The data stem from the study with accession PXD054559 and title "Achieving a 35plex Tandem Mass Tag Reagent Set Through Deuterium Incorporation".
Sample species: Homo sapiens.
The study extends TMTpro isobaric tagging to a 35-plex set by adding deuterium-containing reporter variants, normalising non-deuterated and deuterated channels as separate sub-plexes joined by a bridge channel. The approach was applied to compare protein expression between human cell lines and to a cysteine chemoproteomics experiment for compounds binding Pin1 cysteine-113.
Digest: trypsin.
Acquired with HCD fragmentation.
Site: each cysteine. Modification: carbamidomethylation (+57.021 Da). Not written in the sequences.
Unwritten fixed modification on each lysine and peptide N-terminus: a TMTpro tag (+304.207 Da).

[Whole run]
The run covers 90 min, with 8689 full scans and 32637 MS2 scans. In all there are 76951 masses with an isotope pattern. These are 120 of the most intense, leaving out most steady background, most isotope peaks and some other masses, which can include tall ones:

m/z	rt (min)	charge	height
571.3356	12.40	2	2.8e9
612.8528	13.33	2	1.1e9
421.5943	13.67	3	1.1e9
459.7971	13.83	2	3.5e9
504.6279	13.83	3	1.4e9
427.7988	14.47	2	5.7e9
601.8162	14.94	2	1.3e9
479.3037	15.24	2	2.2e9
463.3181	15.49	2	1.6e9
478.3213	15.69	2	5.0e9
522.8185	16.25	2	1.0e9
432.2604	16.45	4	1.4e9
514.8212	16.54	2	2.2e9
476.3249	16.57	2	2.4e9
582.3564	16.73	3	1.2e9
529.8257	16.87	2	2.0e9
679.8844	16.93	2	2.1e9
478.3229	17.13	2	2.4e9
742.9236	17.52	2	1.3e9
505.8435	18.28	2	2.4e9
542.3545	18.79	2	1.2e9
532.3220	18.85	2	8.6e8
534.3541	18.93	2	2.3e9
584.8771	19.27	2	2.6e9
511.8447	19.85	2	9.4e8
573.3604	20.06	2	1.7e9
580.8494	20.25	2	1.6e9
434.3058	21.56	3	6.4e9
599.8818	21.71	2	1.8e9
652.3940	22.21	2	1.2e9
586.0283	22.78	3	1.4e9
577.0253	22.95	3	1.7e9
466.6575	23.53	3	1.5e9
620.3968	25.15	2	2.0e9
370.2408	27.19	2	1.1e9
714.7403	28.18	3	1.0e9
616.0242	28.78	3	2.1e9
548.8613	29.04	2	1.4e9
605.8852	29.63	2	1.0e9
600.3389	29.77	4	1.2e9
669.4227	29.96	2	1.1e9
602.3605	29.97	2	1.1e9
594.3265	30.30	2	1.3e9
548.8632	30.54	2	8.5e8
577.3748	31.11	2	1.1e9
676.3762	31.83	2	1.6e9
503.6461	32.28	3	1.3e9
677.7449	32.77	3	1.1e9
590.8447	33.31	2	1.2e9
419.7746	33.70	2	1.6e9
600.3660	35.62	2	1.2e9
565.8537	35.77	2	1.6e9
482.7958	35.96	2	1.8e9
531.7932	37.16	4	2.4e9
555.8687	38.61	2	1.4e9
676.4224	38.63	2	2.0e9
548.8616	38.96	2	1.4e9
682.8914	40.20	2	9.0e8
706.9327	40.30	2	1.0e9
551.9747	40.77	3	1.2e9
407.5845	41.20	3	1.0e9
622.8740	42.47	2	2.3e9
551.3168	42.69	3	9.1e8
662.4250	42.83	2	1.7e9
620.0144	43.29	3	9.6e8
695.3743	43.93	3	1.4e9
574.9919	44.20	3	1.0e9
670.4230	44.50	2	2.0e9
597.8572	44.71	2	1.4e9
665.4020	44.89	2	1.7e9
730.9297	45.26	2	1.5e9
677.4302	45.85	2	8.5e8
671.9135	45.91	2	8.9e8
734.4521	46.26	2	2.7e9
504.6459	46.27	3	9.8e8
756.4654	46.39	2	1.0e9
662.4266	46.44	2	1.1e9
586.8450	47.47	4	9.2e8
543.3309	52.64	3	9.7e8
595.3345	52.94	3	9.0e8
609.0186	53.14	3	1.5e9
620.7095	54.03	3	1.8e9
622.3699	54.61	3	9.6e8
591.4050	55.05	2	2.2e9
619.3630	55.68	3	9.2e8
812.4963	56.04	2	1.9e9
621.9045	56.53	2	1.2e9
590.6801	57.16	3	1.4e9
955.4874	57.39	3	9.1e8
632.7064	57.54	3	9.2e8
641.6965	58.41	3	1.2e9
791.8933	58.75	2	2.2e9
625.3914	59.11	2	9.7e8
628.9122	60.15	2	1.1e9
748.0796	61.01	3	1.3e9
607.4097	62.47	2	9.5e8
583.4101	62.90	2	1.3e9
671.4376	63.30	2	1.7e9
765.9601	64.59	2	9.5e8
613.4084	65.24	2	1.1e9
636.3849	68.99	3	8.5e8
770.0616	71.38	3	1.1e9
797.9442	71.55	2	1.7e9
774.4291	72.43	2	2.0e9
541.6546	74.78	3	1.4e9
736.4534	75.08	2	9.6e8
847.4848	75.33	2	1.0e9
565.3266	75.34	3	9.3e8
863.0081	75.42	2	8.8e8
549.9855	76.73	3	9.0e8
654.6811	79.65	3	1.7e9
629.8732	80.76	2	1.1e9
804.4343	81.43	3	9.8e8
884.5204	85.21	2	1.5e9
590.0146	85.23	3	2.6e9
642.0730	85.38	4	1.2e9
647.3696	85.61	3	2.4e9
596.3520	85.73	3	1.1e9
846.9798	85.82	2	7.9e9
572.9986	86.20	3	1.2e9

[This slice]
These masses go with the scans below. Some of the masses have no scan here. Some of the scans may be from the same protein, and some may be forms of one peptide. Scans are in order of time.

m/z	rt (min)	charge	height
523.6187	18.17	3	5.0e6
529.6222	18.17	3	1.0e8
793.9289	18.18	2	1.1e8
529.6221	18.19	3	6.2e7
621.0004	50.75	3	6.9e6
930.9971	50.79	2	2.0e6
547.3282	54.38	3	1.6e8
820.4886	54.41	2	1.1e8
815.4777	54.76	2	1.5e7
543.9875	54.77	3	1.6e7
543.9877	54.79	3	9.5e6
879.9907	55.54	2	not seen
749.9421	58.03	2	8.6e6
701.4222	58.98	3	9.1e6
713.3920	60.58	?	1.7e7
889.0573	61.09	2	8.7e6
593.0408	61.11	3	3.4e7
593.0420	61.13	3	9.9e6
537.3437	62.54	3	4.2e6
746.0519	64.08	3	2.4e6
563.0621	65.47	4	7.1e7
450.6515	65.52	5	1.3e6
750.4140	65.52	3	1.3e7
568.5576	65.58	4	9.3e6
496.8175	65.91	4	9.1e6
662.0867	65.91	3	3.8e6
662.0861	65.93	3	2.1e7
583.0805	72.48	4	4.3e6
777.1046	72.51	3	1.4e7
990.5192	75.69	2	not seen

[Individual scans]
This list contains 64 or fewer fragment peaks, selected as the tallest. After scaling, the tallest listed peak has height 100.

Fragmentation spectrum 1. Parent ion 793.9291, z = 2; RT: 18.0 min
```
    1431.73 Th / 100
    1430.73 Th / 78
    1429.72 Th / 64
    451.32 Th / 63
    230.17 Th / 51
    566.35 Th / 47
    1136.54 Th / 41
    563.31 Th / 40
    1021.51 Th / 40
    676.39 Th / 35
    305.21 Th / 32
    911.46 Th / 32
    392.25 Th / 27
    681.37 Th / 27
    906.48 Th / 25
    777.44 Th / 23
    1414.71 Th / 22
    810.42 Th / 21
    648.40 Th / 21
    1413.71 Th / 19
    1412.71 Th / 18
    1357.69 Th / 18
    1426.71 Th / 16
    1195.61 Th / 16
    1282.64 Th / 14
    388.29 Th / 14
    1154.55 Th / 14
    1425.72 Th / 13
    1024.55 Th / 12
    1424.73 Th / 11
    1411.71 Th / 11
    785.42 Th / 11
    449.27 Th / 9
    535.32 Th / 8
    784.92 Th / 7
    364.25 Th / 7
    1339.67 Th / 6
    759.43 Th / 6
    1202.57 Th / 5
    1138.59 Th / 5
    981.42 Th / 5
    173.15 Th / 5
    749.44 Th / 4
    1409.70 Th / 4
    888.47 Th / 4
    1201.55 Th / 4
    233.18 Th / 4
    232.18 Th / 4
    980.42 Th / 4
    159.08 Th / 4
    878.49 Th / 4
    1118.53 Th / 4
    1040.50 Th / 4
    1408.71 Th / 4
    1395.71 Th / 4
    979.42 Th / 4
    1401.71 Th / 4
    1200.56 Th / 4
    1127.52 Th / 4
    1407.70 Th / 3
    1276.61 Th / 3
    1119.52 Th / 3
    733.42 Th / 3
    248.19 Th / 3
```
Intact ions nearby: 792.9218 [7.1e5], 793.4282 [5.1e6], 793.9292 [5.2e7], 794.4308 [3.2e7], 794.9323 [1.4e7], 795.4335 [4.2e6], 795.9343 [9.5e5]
Best match: SGNLTEDDK - high
From: Plastin-3 (PLS3, P13797)
Explained peaks: 305.21 is whole tag | 364.25 is a1 | 392.25 is b1 | 449.27 is b2 | 451.32 is y1 | 535.32 is a3 | 563.31 is b3 | 566.35 is y2 | 648.40 is a4 | 676.39 is b4 | 681.37 is y3 | 749.44 is a5 | 759.43 is b5-18 | 777.44 is b5 | 784.92 is parent-18^2+ | 785.42 is parent-17^2+ | 810.42 is y4 | 878.49 is a6 | 888.47 is b6-18 | 906.48 is b6 | 911.46 is y5 | 1021.51 is b7 | 1024.55 is y6 | 1118.53 is b8-18 | 1119.52 is b8-17 | 1136.54 is b8 | 1138.59 is y7 | 1195.61 is y8

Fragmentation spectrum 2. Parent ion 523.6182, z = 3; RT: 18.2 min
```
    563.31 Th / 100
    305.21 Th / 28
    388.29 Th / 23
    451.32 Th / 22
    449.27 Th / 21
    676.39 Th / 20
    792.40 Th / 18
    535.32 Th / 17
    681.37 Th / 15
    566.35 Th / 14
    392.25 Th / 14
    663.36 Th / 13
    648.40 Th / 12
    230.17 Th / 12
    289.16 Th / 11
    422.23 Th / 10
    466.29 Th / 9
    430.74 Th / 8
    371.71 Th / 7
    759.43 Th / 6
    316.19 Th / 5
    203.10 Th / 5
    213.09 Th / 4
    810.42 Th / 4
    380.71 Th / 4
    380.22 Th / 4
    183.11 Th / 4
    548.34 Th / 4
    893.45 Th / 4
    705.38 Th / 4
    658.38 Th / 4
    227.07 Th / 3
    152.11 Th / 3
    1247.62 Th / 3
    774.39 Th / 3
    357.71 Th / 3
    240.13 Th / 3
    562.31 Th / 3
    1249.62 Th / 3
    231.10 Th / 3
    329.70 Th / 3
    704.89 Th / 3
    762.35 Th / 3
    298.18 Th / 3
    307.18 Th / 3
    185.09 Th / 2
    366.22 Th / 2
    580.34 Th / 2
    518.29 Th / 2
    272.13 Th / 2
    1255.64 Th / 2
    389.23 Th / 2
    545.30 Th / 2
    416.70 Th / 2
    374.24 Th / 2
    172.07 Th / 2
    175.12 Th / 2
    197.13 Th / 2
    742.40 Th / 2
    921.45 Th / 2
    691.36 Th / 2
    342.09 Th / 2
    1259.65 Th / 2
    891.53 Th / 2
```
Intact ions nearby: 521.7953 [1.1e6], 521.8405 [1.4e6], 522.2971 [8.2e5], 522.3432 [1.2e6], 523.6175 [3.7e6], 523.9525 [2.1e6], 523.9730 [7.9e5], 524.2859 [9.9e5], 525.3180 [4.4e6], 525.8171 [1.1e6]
Compared with scan 1, the neutral mass is about 18.01 Da lighter. Recurring here: that scan's b1, b2, b3, b4, y1, y2, y3 and y4. Moved by the same mass: that scan's b5 to 759.43, y5 to 893.45.
Best match: SGNLT[Dehydrated]EDDK - fairly high
From: Plastin-3 (PLS3, P13797)
Explained peaks: 172.07 is GN internal | 185.09 is T[Dehydrated]E-28 internal | 197.13 is LT[Dehydrated] internal | 213.09 is T[Dehydrated]E internal | 305.21 is whole tag | 392.25 is b1 | 449.27 is b2 | 451.32 is y1 | 535.32 is a3 | 545.30 is b3-18 | 548.34 is y2-18 | 563.31 is b3 | 566.35 is y2 | 648.40 is a4 | 658.38 is b4-18 | 663.36 is y3-18 | 676.39 is b4 | 681.37 is y3 | 742.40 is b5-17 | 759.43 is b5 | 792.40 is y4-18 | 810.42 is y4 | 893.45 is y5

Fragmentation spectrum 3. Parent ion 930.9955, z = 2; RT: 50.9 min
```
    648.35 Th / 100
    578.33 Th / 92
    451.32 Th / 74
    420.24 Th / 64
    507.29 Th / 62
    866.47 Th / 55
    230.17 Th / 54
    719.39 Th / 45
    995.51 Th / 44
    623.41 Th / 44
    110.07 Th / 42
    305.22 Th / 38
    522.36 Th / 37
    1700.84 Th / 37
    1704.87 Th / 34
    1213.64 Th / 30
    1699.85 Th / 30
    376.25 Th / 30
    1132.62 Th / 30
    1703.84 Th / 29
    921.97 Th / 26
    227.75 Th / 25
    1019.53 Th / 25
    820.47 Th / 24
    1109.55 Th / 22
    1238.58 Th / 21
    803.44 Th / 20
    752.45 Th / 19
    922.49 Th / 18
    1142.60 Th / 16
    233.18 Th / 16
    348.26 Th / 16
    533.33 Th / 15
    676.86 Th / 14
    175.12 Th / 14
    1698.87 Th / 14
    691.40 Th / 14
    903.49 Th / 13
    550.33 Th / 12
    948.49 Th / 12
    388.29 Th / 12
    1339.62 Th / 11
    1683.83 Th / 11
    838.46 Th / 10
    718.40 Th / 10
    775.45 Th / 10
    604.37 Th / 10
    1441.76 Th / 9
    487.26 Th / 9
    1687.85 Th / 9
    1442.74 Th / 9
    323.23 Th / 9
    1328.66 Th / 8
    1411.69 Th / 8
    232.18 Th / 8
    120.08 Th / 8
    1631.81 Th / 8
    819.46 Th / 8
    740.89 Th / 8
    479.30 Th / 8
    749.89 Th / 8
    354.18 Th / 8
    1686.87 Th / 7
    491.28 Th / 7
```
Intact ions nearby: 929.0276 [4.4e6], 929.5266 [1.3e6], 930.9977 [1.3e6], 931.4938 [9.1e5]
Best match: DLDAFENETAK - high
From: Chromodomain-helicase-DNA-binding protein 1-like (CHD1L, Q86WJ1)
Explained peaks: 120.08 is Imm-F | 305.22 is whole tag | 420.24 is b1 | 451.32 is y1 | 522.36 is y2 | 533.33 is b2 | 623.41 is y3 | 648.35 is b3 | 691.40 is a4 | 719.39 is b4 | 752.45 is y4 | 838.46 is a5 | 866.47 is b5 | 922.49 is parent-17^2+ | 995.51 is b6 | 1109.55 is b7 | 1142.60 is y7 | 1213.64 is y8 | 1238.58 is b8 | 1328.66 is y9 | 1441.76 is y10

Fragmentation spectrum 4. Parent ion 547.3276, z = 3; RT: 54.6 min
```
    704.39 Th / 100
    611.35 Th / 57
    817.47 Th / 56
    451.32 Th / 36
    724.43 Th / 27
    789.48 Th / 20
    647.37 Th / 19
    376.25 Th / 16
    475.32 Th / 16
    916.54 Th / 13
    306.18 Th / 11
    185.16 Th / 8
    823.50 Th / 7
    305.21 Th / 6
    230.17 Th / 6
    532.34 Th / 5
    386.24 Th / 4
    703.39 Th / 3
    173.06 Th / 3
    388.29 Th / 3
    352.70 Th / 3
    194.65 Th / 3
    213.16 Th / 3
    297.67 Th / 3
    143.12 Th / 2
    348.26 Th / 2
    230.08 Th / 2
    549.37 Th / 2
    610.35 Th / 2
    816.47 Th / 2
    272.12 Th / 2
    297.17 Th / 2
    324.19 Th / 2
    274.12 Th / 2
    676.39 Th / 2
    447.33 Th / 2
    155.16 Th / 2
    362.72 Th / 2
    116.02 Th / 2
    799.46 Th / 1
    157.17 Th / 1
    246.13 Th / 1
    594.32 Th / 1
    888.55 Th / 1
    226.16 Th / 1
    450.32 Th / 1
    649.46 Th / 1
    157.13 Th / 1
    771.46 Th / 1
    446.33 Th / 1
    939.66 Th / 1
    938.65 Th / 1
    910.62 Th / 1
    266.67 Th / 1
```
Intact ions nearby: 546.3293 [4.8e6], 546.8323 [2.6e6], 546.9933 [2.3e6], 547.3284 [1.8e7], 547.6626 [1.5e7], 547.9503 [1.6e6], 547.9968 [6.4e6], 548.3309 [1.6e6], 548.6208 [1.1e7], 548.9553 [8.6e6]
Best match: AVGDGIVLCK - high
From: Plastin-3 (PLS3, P13797) (or a close relative)
Explained peaks: 173.06 is GD internal | 185.16 is IV-28 internal | 213.16 is IV internal | 226.16 is y1^2+ | 230.08 is GDG internal | 246.13 is LC-28 internal | 272.12 is VGD internal | 274.12 is LC internal | 297.67 is y2-17^2+ | 305.21 is whole tag | 306.18 is y2^2+ | 348.26 is a1 | 362.72 is y3^2+ | 376.25 is b1 | 447.33 is a2 | 451.32 is y1 | 475.32 is b2 | 532.34 is b3 | 594.32 is y2-17 | 611.35 is y2 | 647.37 is b4 | 676.39 is a5 | 704.39 is b5 | 724.43 is y3 | 789.48 is a6 | 799.46 is b6-18 | 817.47 is b6 | 823.50 is y4 | 888.55 is a7 | 916.54 is b7

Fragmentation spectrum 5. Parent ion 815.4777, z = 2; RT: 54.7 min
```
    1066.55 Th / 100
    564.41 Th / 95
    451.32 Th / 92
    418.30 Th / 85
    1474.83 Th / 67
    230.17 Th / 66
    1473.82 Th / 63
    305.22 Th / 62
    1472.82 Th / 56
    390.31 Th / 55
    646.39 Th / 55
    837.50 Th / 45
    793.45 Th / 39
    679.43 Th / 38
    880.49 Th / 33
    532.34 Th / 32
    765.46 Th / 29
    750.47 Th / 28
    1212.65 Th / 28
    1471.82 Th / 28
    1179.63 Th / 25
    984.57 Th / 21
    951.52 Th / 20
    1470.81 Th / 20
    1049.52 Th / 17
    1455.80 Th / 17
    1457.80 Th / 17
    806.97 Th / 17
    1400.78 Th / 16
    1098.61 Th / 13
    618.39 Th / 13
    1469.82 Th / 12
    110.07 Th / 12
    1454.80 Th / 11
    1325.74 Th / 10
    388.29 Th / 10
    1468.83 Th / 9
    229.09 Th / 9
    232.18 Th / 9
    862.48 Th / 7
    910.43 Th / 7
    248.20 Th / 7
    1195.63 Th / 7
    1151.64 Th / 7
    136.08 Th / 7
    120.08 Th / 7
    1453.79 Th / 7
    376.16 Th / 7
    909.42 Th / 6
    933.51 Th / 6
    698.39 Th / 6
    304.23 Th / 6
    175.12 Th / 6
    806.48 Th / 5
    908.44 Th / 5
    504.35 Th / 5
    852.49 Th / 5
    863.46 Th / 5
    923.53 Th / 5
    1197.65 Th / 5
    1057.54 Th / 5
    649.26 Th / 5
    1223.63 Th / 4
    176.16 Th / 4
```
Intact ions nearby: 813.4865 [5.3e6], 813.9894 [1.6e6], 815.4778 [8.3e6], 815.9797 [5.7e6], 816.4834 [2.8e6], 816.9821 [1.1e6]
Best match: INNFSADIK - high
From: Plastin-3 (PLS3, P13797)
Explained peaks: 120.08 is Imm-F | 229.09 is NN internal | 305.22 is whole tag | 376.16 is NNF internal | 390.31 is a1 | 418.30 is b1 | 451.32 is y1 | 504.35 is a2 | 532.34 is b2 | 564.41 is y2 | 618.39 is a3 | 646.39 is b3 | 679.43 is y3 | 750.47 is y4 | 765.46 is a4 | 793.45 is b4 | 806.48 is parent-18^2+ | 806.97 is parent-17^2+ | 837.50 is y5 | 852.49 is a5 | 862.48 is b5-18 | 863.46 is b5-17 | 880.49 is b5 | 923.53 is a6 | 933.51 is b6-18 | 951.52 is b6 | 984.57 is y6 | 1049.52 is b7-17 | 1066.55 is b7 | 1098.61 is y7 | 1151.64 is a8 | 1179.63 is b8 | 1195.63 is y8-17 | 1212.65 is y8

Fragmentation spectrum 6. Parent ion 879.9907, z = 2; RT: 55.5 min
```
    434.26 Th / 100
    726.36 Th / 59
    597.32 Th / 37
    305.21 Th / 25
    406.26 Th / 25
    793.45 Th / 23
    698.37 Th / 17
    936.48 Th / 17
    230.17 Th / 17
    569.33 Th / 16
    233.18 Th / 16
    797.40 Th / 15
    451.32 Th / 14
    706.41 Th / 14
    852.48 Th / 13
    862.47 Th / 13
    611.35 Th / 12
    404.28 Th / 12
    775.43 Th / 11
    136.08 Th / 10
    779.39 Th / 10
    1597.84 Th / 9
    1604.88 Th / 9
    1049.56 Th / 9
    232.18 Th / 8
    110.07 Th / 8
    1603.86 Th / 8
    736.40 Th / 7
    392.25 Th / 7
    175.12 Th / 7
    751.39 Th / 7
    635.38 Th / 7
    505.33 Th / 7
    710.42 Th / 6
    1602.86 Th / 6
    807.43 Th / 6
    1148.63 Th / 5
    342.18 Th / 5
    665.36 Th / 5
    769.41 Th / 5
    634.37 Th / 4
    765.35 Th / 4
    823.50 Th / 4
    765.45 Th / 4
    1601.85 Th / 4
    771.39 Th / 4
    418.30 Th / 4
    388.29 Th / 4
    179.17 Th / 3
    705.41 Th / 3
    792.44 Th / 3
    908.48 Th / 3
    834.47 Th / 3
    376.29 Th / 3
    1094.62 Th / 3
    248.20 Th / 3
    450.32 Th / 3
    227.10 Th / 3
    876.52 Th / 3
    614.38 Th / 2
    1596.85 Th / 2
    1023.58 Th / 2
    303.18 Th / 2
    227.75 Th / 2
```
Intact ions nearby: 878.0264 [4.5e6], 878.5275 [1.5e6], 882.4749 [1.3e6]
Best match: SLCAAELVCK - high
From: F-box/WD repeat-containing protein 11 (FBXW11, Q9UKB1) (or a close relative)
Explained peaks: 305.21 is whole tag | 392.25 is b1 | 451.32 is y1 | 505.33 is b2 | 611.35 is y2 | 665.36 is b3 | 710.42 is y3 | 736.40 is b4 | 807.43 is b5 | 823.50 is y4 | 908.48 is a6 | 936.48 is b6 | 1023.58 is y6 | 1049.56 is b7 | 1094.62 is y7 | 1148.63 is b8

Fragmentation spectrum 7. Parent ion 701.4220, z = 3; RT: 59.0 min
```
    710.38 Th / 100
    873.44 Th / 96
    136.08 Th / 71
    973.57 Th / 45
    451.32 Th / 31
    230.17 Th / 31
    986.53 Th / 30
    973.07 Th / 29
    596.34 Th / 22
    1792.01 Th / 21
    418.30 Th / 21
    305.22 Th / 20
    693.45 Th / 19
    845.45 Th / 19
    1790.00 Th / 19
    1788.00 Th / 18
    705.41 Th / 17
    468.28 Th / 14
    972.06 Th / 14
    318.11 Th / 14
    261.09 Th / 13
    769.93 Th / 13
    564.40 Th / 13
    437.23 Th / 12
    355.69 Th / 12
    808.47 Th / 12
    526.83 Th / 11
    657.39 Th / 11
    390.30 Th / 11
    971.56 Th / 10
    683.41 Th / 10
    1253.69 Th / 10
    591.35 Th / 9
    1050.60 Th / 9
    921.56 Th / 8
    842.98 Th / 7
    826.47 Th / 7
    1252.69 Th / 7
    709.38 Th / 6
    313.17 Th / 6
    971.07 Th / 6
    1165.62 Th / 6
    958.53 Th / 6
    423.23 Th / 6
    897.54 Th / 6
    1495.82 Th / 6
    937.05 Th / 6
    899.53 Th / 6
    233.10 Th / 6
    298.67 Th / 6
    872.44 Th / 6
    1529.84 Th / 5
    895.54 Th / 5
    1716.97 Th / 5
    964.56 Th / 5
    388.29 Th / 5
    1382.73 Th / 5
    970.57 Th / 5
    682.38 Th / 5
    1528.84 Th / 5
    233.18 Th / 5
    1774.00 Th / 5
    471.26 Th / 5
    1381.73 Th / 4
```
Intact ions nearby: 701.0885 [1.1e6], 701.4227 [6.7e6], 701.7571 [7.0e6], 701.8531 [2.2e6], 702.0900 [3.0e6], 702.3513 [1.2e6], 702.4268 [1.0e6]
Best match: ISKDELDELK - high
From: Plastin-3 (PLS3, P13797)
Explained peaks: 305.22 is whole tag | 390.30 is a1 | 418.30 is b1 | 451.32 is y1 | 526.83 is b4^2+ | 564.40 is y2 | 591.35 is b5^2+ | 693.45 is y3 | 705.41 is b7^2+ | 769.93 is b8^2+ | 808.47 is y4 | 826.47 is b9^2+ | 842.98 is y9^2+ | 921.56 is y5 | 1050.60 is y6 | 1165.62 is y7

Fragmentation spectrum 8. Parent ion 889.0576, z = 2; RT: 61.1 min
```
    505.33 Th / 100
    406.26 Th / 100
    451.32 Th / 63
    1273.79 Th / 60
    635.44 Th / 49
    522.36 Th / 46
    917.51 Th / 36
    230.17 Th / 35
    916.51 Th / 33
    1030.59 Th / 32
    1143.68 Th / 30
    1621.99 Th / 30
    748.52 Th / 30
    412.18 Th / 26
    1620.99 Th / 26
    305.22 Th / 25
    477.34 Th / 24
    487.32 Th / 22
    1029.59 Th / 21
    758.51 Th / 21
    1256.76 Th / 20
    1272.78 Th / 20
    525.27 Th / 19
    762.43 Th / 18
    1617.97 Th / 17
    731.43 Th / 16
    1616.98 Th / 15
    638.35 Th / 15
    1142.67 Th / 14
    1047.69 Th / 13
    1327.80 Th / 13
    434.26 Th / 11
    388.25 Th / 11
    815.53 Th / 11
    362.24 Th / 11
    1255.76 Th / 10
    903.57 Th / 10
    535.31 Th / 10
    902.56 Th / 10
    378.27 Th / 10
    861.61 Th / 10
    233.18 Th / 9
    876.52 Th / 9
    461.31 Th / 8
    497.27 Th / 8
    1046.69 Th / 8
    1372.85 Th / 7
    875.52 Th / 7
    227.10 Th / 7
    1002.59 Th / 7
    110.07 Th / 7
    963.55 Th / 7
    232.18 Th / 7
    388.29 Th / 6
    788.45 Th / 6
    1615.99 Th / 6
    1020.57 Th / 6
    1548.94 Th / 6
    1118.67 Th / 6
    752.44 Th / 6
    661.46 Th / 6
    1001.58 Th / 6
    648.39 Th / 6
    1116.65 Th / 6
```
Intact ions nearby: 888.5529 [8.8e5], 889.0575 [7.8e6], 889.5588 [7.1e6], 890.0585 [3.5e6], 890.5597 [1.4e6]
Best match: TVPEGQIILAK - high
From: Kinetochore-associated protein 1 (KNTC1, P50748)
Explained peaks: 227.10 is PE internal | 305.22 is whole tag | 378.27 is a1 | 406.26 is b1 | 412.18 is PEGQ internal | 451.32 is y1 | 477.34 is a2 | 487.32 is b2-18 | 505.33 is b2 | 522.36 is y2 | 525.27 is PEGQI internal | 635.44 is y3 | 638.35 is PEGQII internal | 731.43 is b4 | 748.52 is y4 | 788.45 is b5 | 861.61 is y5 | 916.51 is b6 | 917.51 is b6 13C | 1029.59 is b7 | 1046.69 is y7 | 1142.67 is b8 | 1255.76 is b9 | 1272.78 is y9

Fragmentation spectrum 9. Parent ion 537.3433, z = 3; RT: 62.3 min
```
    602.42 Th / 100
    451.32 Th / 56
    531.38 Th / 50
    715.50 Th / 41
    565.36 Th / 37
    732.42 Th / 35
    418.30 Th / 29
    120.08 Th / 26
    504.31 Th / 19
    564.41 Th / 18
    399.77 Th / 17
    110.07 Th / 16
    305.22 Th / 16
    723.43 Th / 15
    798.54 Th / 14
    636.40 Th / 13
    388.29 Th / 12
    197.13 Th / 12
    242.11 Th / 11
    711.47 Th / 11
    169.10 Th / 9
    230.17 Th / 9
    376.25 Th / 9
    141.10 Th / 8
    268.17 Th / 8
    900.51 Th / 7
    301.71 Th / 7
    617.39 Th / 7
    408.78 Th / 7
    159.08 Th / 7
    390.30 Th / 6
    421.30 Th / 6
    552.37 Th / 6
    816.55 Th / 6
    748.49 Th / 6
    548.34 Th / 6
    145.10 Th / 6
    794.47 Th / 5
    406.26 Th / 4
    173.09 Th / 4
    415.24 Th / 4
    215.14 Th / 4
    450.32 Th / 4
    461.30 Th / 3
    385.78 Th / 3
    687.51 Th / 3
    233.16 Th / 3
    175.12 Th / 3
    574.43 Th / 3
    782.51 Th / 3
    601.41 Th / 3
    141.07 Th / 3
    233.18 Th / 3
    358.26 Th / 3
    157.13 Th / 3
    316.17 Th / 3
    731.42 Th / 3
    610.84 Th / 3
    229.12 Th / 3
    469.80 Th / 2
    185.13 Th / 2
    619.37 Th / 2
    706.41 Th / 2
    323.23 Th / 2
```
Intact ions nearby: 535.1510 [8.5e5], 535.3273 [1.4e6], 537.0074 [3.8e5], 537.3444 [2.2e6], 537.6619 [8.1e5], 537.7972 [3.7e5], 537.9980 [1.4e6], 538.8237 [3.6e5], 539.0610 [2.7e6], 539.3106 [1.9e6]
Best match: LIALTASANK - high
From: Kinetochore-associated protein 1 (KNTC1, P50748)
Explained peaks: 141.07 is AS-18 internal | 145.10 is TA-28 internal | 157.13 is IA-28 internal | 159.08 is AS internal | 173.09 is TA internal | 185.13 is IA internal | 197.13 is LT-18 internal | 215.14 is LT internal | 305.22 is whole tag | 390.30 is a1 | 418.30 is b1 | 451.32 is y1 | 531.38 is b2 | 548.34 is y2-17 | 565.36 is y2 | 574.43 is a3 | 602.42 is b3 | 619.37 is y3-17 | 636.40 is y3 | 687.51 is a4 | 706.41 is y4-17 | 715.50 is b4 | 723.43 is y4 | 794.47 is y5 | 798.54 is b5-18 | 816.55 is b5

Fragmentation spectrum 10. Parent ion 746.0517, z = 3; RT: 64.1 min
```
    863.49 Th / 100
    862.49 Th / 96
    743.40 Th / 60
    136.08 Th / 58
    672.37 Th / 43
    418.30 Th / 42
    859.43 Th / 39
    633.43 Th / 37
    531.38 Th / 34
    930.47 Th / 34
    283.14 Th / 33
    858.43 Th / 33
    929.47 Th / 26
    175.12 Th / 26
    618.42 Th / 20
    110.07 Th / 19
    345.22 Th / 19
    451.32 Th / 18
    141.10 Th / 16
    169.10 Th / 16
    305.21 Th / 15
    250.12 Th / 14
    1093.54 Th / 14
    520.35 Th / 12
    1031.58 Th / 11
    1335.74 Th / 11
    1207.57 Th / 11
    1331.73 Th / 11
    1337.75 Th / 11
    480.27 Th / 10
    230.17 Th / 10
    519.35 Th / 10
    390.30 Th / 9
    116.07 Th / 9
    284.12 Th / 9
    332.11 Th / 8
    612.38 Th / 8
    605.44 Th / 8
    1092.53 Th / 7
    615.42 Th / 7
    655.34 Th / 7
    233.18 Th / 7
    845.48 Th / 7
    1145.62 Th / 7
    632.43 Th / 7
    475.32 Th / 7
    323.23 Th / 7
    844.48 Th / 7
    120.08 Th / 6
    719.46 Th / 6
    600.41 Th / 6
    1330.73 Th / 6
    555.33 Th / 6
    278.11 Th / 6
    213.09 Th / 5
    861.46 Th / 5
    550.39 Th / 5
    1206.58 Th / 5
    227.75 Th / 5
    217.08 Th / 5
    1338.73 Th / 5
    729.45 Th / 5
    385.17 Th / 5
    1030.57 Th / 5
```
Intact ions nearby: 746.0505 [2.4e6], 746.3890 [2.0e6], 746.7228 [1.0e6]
Best match: LLSEDPANYADAPTEGIR - high
From: 5-oxoprolinase (OPLAH, O14841)
Explained peaks: 136.08 is Imm-Y | 141.10 is PA-28 internal | 169.10 is PA internal | 175.12 is y1 | 213.09 is DP internal | 217.08 is SE internal | 250.12 is NY-28 internal | 278.11 is NY internal | 283.14 is PAN internal | 284.12 is DPA internal | 305.21 is whole tag | 332.11 is SED internal | 345.22 is y3 | 385.17 is DAPT internal | 390.30 is a1 | 418.30 is b1 | 531.38 is b2 | 600.41 is b3-18 | 618.42 is b3 | 655.34 is y6-17 | 672.37 is y6 | 729.45 is b4-18 | 743.40 is y7 | 844.48 is b5-18 | 858.43 is y8 | 862.49 is b5 | 863.49 is b5 13C | 929.47 is y9 | 1030.57 is b7 | 1092.53 is y10 | 1206.58 is y11

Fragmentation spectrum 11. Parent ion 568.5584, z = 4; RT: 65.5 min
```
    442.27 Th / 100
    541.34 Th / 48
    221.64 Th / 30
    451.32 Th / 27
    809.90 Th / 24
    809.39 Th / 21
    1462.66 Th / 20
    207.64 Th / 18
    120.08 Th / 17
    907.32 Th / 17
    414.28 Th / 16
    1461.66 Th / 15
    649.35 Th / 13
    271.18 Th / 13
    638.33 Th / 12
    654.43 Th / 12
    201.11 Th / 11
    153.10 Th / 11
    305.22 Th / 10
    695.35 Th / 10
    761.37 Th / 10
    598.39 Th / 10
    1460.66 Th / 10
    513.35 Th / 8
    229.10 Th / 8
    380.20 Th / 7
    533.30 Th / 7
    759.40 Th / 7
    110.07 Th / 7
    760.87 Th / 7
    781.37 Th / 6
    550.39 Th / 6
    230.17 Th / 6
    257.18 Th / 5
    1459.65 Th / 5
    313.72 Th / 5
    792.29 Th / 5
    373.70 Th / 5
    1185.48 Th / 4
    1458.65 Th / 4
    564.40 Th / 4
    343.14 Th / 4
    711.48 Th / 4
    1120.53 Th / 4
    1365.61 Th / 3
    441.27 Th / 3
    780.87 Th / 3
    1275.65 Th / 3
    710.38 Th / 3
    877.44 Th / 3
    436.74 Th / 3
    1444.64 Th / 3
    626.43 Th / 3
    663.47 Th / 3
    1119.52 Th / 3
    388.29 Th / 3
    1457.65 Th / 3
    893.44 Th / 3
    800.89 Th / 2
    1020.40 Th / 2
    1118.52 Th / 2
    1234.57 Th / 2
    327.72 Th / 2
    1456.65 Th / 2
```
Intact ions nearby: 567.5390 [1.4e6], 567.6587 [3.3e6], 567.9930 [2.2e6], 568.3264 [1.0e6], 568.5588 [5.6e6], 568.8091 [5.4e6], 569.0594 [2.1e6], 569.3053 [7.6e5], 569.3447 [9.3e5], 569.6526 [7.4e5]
Best match: HVIPMNPNTDDLFK with a sodium ion in place of a proton (+21.982 Da) (unlocalised) - fairly high
From: Plastin-3 (PLS3, P13797)
Explained peaks: 110.07 is Imm-H | 120.08 is Imm-F | 201.11 is PM-28 internal | 221.64 is b1^2+ | 229.10 is PM internal | 271.18 is b2^2+ | 305.22 is whole tag | 327.72 is b3^2+ | 343.14 is PMN internal | 414.28 is a1 | 442.27 is b1 | 451.32 is y1 | 513.35 is a2 | 541.34 is b2 | 598.39 is y2 | 626.43 is a3 | 638.33 is y8^2+ | 654.43 is b3 | 695.35 is y9^2+ | 711.48 is y3 | 760.87 is y10^2+ | 761.37 is y10^2+ 13C | 780.87 is b11^2+ | 800.89 is y11-17^2+ | 809.39 is y11^2+ | 809.90 is y11^2+ 13C | 1275.65 is y8

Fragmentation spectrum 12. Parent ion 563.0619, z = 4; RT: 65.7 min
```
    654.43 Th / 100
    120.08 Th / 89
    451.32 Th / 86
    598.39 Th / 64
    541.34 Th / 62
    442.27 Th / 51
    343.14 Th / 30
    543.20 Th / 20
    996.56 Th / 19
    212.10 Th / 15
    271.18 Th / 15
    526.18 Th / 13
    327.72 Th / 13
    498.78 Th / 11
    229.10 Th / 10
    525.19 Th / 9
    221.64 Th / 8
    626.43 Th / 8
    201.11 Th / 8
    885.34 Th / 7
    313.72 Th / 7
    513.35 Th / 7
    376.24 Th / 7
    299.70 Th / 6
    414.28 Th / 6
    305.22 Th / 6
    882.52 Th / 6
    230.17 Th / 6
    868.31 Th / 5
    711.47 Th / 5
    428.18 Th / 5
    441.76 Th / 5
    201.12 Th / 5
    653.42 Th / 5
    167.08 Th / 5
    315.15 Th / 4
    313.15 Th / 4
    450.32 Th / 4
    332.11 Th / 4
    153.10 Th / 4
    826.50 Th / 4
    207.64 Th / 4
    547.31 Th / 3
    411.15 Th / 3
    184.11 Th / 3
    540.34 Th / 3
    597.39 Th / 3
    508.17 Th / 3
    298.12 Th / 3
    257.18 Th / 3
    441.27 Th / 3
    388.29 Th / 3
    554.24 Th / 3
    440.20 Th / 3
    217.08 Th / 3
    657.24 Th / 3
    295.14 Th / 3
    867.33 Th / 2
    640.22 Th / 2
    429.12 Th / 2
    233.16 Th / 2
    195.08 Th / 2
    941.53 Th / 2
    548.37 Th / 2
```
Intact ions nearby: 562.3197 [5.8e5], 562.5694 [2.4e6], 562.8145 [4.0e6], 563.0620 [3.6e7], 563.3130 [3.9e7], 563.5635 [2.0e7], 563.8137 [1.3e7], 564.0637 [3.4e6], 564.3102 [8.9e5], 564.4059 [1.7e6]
Against scan 11, this peptide measures about 21.99 Da lighter. Shared peaks include scan 11's b1^2+, b2, b2^2+, b3, b3^2+, y1, y2 and y3.
Best match: HVIPMNPNTDDLFK - high
From: Plastin-3 (PLS3, P13797)
Explained peaks: 120.08 is Imm-F | 184.11 is NP-28 internal | 201.11 is PM-28 internal | 212.10 is NP internal | 217.08 is TD internal | 221.64 is b1^2+ | 229.10 is PM internal | 271.18 is b2^2+ | 295.14 is PNT-18 internal | 299.70 is y2^2+ | 305.22 is whole tag | 313.15 is PNT internal | 327.72 is b3^2+ | 332.11 is TDD internal | 343.14 is PMN internal | 376.24 is b4^2+ | 414.28 is a1 | 428.18 is PNTD internal | 440.20 is PMNP internal | 441.76 is b5^2+ | 442.27 is b1 | 451.32 is y1 | 498.78 is b6^2+ | 513.35 is a2 | 541.34 is b2 | 543.20 is PNTDD internal | 547.31 is b7^2+ | 554.24 is PMNPN internal | 598.39 is y2 | 626.43 is a3 | 654.43 is b3 | 711.47 is y3 | 826.50 is y4 | 882.52 is b5 | 941.53 is y5 | 996.56 is b6

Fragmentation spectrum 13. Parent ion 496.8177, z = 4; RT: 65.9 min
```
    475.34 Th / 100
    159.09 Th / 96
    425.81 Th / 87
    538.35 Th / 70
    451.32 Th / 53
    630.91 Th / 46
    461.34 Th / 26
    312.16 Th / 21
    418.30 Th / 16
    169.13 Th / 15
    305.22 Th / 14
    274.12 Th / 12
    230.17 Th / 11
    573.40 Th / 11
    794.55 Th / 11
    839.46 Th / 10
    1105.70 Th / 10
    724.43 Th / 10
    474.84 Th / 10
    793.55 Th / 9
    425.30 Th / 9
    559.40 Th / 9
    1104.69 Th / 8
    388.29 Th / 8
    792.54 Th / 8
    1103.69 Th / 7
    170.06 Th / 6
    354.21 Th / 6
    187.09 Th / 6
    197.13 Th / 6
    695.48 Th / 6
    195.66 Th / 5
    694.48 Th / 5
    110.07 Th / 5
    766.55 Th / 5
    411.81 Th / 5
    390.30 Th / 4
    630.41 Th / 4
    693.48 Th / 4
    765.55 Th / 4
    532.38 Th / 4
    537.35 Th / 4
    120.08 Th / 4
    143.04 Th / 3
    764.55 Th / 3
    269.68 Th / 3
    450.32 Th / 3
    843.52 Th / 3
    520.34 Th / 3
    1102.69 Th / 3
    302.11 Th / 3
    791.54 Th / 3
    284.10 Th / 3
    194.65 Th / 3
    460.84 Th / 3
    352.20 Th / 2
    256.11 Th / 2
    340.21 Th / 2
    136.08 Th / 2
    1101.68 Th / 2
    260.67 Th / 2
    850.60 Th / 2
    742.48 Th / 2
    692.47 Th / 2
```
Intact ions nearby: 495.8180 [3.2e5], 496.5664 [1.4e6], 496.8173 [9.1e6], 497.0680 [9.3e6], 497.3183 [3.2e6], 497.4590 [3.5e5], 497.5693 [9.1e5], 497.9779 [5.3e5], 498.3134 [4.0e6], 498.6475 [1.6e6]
Best match: IKVPVDWSK - high
From: Plastin-3 (PLS3, P13797)
Explained peaks: 159.09 is Imm-W | 169.13 is VP-28 internal | 197.13 is VP internal | 256.11 is WS-18 internal | 260.67 is y2-18^2+ | 269.68 is y2^2+ | 274.12 is WS internal | 302.11 is DW internal | 305.22 is whole tag | 312.16 is PVD internal | 354.21 is y3-17^2+ | 390.30 is a1 | 418.30 is b1 | 425.81 is b2^2+ | 451.32 is y1 | 475.34 is b3^2+ | 520.34 is y2-18 | 532.38 is KV internal | 538.35 is y2 | 573.40 is b5^2+ | 630.91 is b6^2+ | 724.43 is y3 | 839.46 is y4 | 850.60 is b2

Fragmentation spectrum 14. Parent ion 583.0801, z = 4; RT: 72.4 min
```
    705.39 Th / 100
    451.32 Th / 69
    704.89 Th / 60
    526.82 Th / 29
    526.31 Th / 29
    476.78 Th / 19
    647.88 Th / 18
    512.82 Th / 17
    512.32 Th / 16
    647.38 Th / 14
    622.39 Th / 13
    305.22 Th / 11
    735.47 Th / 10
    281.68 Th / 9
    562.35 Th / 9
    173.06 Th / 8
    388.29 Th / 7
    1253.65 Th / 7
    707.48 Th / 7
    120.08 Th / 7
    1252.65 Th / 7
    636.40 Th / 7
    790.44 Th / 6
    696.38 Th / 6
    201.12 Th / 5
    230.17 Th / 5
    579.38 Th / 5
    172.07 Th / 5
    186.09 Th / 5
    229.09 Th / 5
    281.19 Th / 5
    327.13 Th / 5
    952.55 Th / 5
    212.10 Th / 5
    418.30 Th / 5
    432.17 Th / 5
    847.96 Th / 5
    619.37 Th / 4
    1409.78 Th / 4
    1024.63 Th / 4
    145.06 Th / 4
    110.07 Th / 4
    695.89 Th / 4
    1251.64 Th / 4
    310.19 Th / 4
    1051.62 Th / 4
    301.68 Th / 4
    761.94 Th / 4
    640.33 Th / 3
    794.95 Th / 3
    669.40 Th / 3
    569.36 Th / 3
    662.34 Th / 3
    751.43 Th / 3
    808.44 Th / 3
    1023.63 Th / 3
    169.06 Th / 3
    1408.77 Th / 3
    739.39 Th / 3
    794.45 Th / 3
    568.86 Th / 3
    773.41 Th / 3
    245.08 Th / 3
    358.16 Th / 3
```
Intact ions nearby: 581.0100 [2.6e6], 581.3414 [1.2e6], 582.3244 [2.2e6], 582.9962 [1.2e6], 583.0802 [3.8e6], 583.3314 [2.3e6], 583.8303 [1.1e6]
Best match: RYTLNVLEDLGDGQK - high
From: Plastin-3 (PLS3, P13797)
Explained peaks: 145.06 is GD-28 internal | 173.06 is GD internal | 186.09 is GQ internal | 245.08 is ED internal | 281.68 is y2-17^2+ | 305.22 is whole tag | 310.19 is y3-17^2+ | 358.16 is LED internal | 451.32 is y1 | 476.78 is b5^2+ | 526.31 is b6^2+ | 526.82 is b6^2+ 13C | 562.35 is y2-17 | 579.38 is y2 | 619.37 is y3-17 | 636.40 is y3 | 647.38 is b8^2+ | 647.88 is b8^2+ 13C | 695.89 is b9-18^2+ | 696.38 is b9-18^2+ 13C | 704.89 is b9^2+ | 705.39 is b9^2+ 13C | 751.43 is y4 | 790.44 is y5-18 | 808.44 is y5 | 952.55 is b5 | 1023.63 is a6 | 1051.62 is b6 | 1408.77 is b9 | 1409.78 is b9 13C

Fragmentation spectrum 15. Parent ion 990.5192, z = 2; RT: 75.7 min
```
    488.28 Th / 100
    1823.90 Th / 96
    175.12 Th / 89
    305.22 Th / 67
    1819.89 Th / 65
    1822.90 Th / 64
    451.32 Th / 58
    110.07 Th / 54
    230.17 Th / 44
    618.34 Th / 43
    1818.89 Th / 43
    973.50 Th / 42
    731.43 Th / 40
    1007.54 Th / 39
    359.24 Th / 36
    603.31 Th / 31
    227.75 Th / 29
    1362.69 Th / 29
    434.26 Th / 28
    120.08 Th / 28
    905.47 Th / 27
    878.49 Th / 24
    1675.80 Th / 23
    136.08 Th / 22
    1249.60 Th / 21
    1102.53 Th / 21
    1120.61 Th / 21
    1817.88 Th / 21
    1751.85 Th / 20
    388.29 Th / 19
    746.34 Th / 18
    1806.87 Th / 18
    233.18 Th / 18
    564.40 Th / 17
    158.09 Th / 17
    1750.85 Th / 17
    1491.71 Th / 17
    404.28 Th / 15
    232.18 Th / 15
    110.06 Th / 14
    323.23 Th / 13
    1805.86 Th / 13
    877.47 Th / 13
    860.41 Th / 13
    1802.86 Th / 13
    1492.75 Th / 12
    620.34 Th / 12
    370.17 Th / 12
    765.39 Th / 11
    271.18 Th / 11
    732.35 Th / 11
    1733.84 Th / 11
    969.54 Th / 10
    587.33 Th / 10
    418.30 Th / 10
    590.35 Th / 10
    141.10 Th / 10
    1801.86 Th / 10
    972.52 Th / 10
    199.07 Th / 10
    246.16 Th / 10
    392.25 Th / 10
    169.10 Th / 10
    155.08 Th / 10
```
Best match: PSELFELQEDEALR - high
From: Kinetochore-associated protein 1 (KNTC1, P50748)
Explained peaks: 120.08 is Imm-F | 158.09 is y1-17 | 175.12 is y1 | 271.18 is y2-17 | 305.22 is whole tag | 359.24 is y3 | 488.28 is y4 | 590.35 is a3 | 603.31 is y5 | 618.34 is b3 | 731.43 is b4 | 732.35 is y6 | 860.41 is y7 | 878.49 is b5 | 973.50 is y8 | 1007.54 is b6 | 1102.53 is y9 | 1120.61 is b7 | 1249.60 is y10 | 1362.69 is y11 | 1491.71 is y12 | 1492.75 is b10 | 1675.80 is b12-17

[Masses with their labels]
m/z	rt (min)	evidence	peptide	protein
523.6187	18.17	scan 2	SGNLT[Dehydrated]EDDK	PLS3
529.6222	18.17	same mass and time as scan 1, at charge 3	SGNLTEDDK	PLS3
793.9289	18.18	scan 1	SGNLTEDDK	PLS3
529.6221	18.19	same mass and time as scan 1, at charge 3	SGNLTEDDK	PLS3
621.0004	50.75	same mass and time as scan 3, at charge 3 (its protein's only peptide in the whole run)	DLDAFENETAK	CHD1L (rests on one peptide)
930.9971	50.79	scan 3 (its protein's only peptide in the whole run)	DLDAFENETAK	CHD1L (rests on one peptide)
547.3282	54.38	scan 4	AVGDGIVLCK	PLS3 (or a close relative)
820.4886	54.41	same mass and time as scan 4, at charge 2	AVGDGIVLCK	PLS3 (or a close relative)
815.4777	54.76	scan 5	INNFSADIK	PLS3
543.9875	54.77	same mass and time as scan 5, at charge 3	INNFSADIK	PLS3
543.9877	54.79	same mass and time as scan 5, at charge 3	INNFSADIK	PLS3
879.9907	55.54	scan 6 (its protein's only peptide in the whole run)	SLCAAELVCK	FBXW11 (or a close relative) (rests on one peptide)
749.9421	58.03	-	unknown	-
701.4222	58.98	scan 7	ISKDELDELK	PLS3
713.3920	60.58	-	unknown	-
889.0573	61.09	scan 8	TVPEGQIILAK	KNTC1
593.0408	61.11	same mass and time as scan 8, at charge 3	TVPEGQIILAK	KNTC1
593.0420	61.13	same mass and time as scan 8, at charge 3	TVPEGQIILAK	KNTC1
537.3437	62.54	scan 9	LIALTASANK	KNTC1
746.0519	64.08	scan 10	LLSEDPANYADAPTEGIR	OPLAH
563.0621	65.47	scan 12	HVIPMNPNTDDLFK	PLS3
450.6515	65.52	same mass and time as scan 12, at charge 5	HVIPMNPNTDDLFK	PLS3
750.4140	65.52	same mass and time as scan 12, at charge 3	HVIPMNPNTDDLFK	PLS3
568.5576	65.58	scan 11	HVIPMNPNTDDLFK and a sodium ion in place of a proton (+21.982 Da), position not fixed by the fragments	PLS3
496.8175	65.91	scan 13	IKVPVDWSK	PLS3
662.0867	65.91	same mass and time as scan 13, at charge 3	IKVPVDWSK	PLS3
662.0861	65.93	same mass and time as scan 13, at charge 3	IKVPVDWSK	PLS3
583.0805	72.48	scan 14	RYTLNVLEDLGDGQK	PLS3
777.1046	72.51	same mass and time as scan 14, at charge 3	RYTLNVLEDLGDGQK	PLS3
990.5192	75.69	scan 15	PSELFELQEDEALR	KNTC1

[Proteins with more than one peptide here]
- Scans 1, 2, 4, 5, 7, 11, 12, 13 and 14: 7 peptides of Plastin-3 (PLS3, P13797). These scans cover residues 9-18, 145-168, 289-297, 436-444, 504-518 and 574-582 of its 630 residues. 1 of the peptides could also come from a close relative.
- Scans 8, 9 and 15: 3 peptides of Kinetochore-associated protein 1 (KNTC1, P50748). These scans cover residues 319-328, 615-625 and 1834-1847 of its 2209 residues.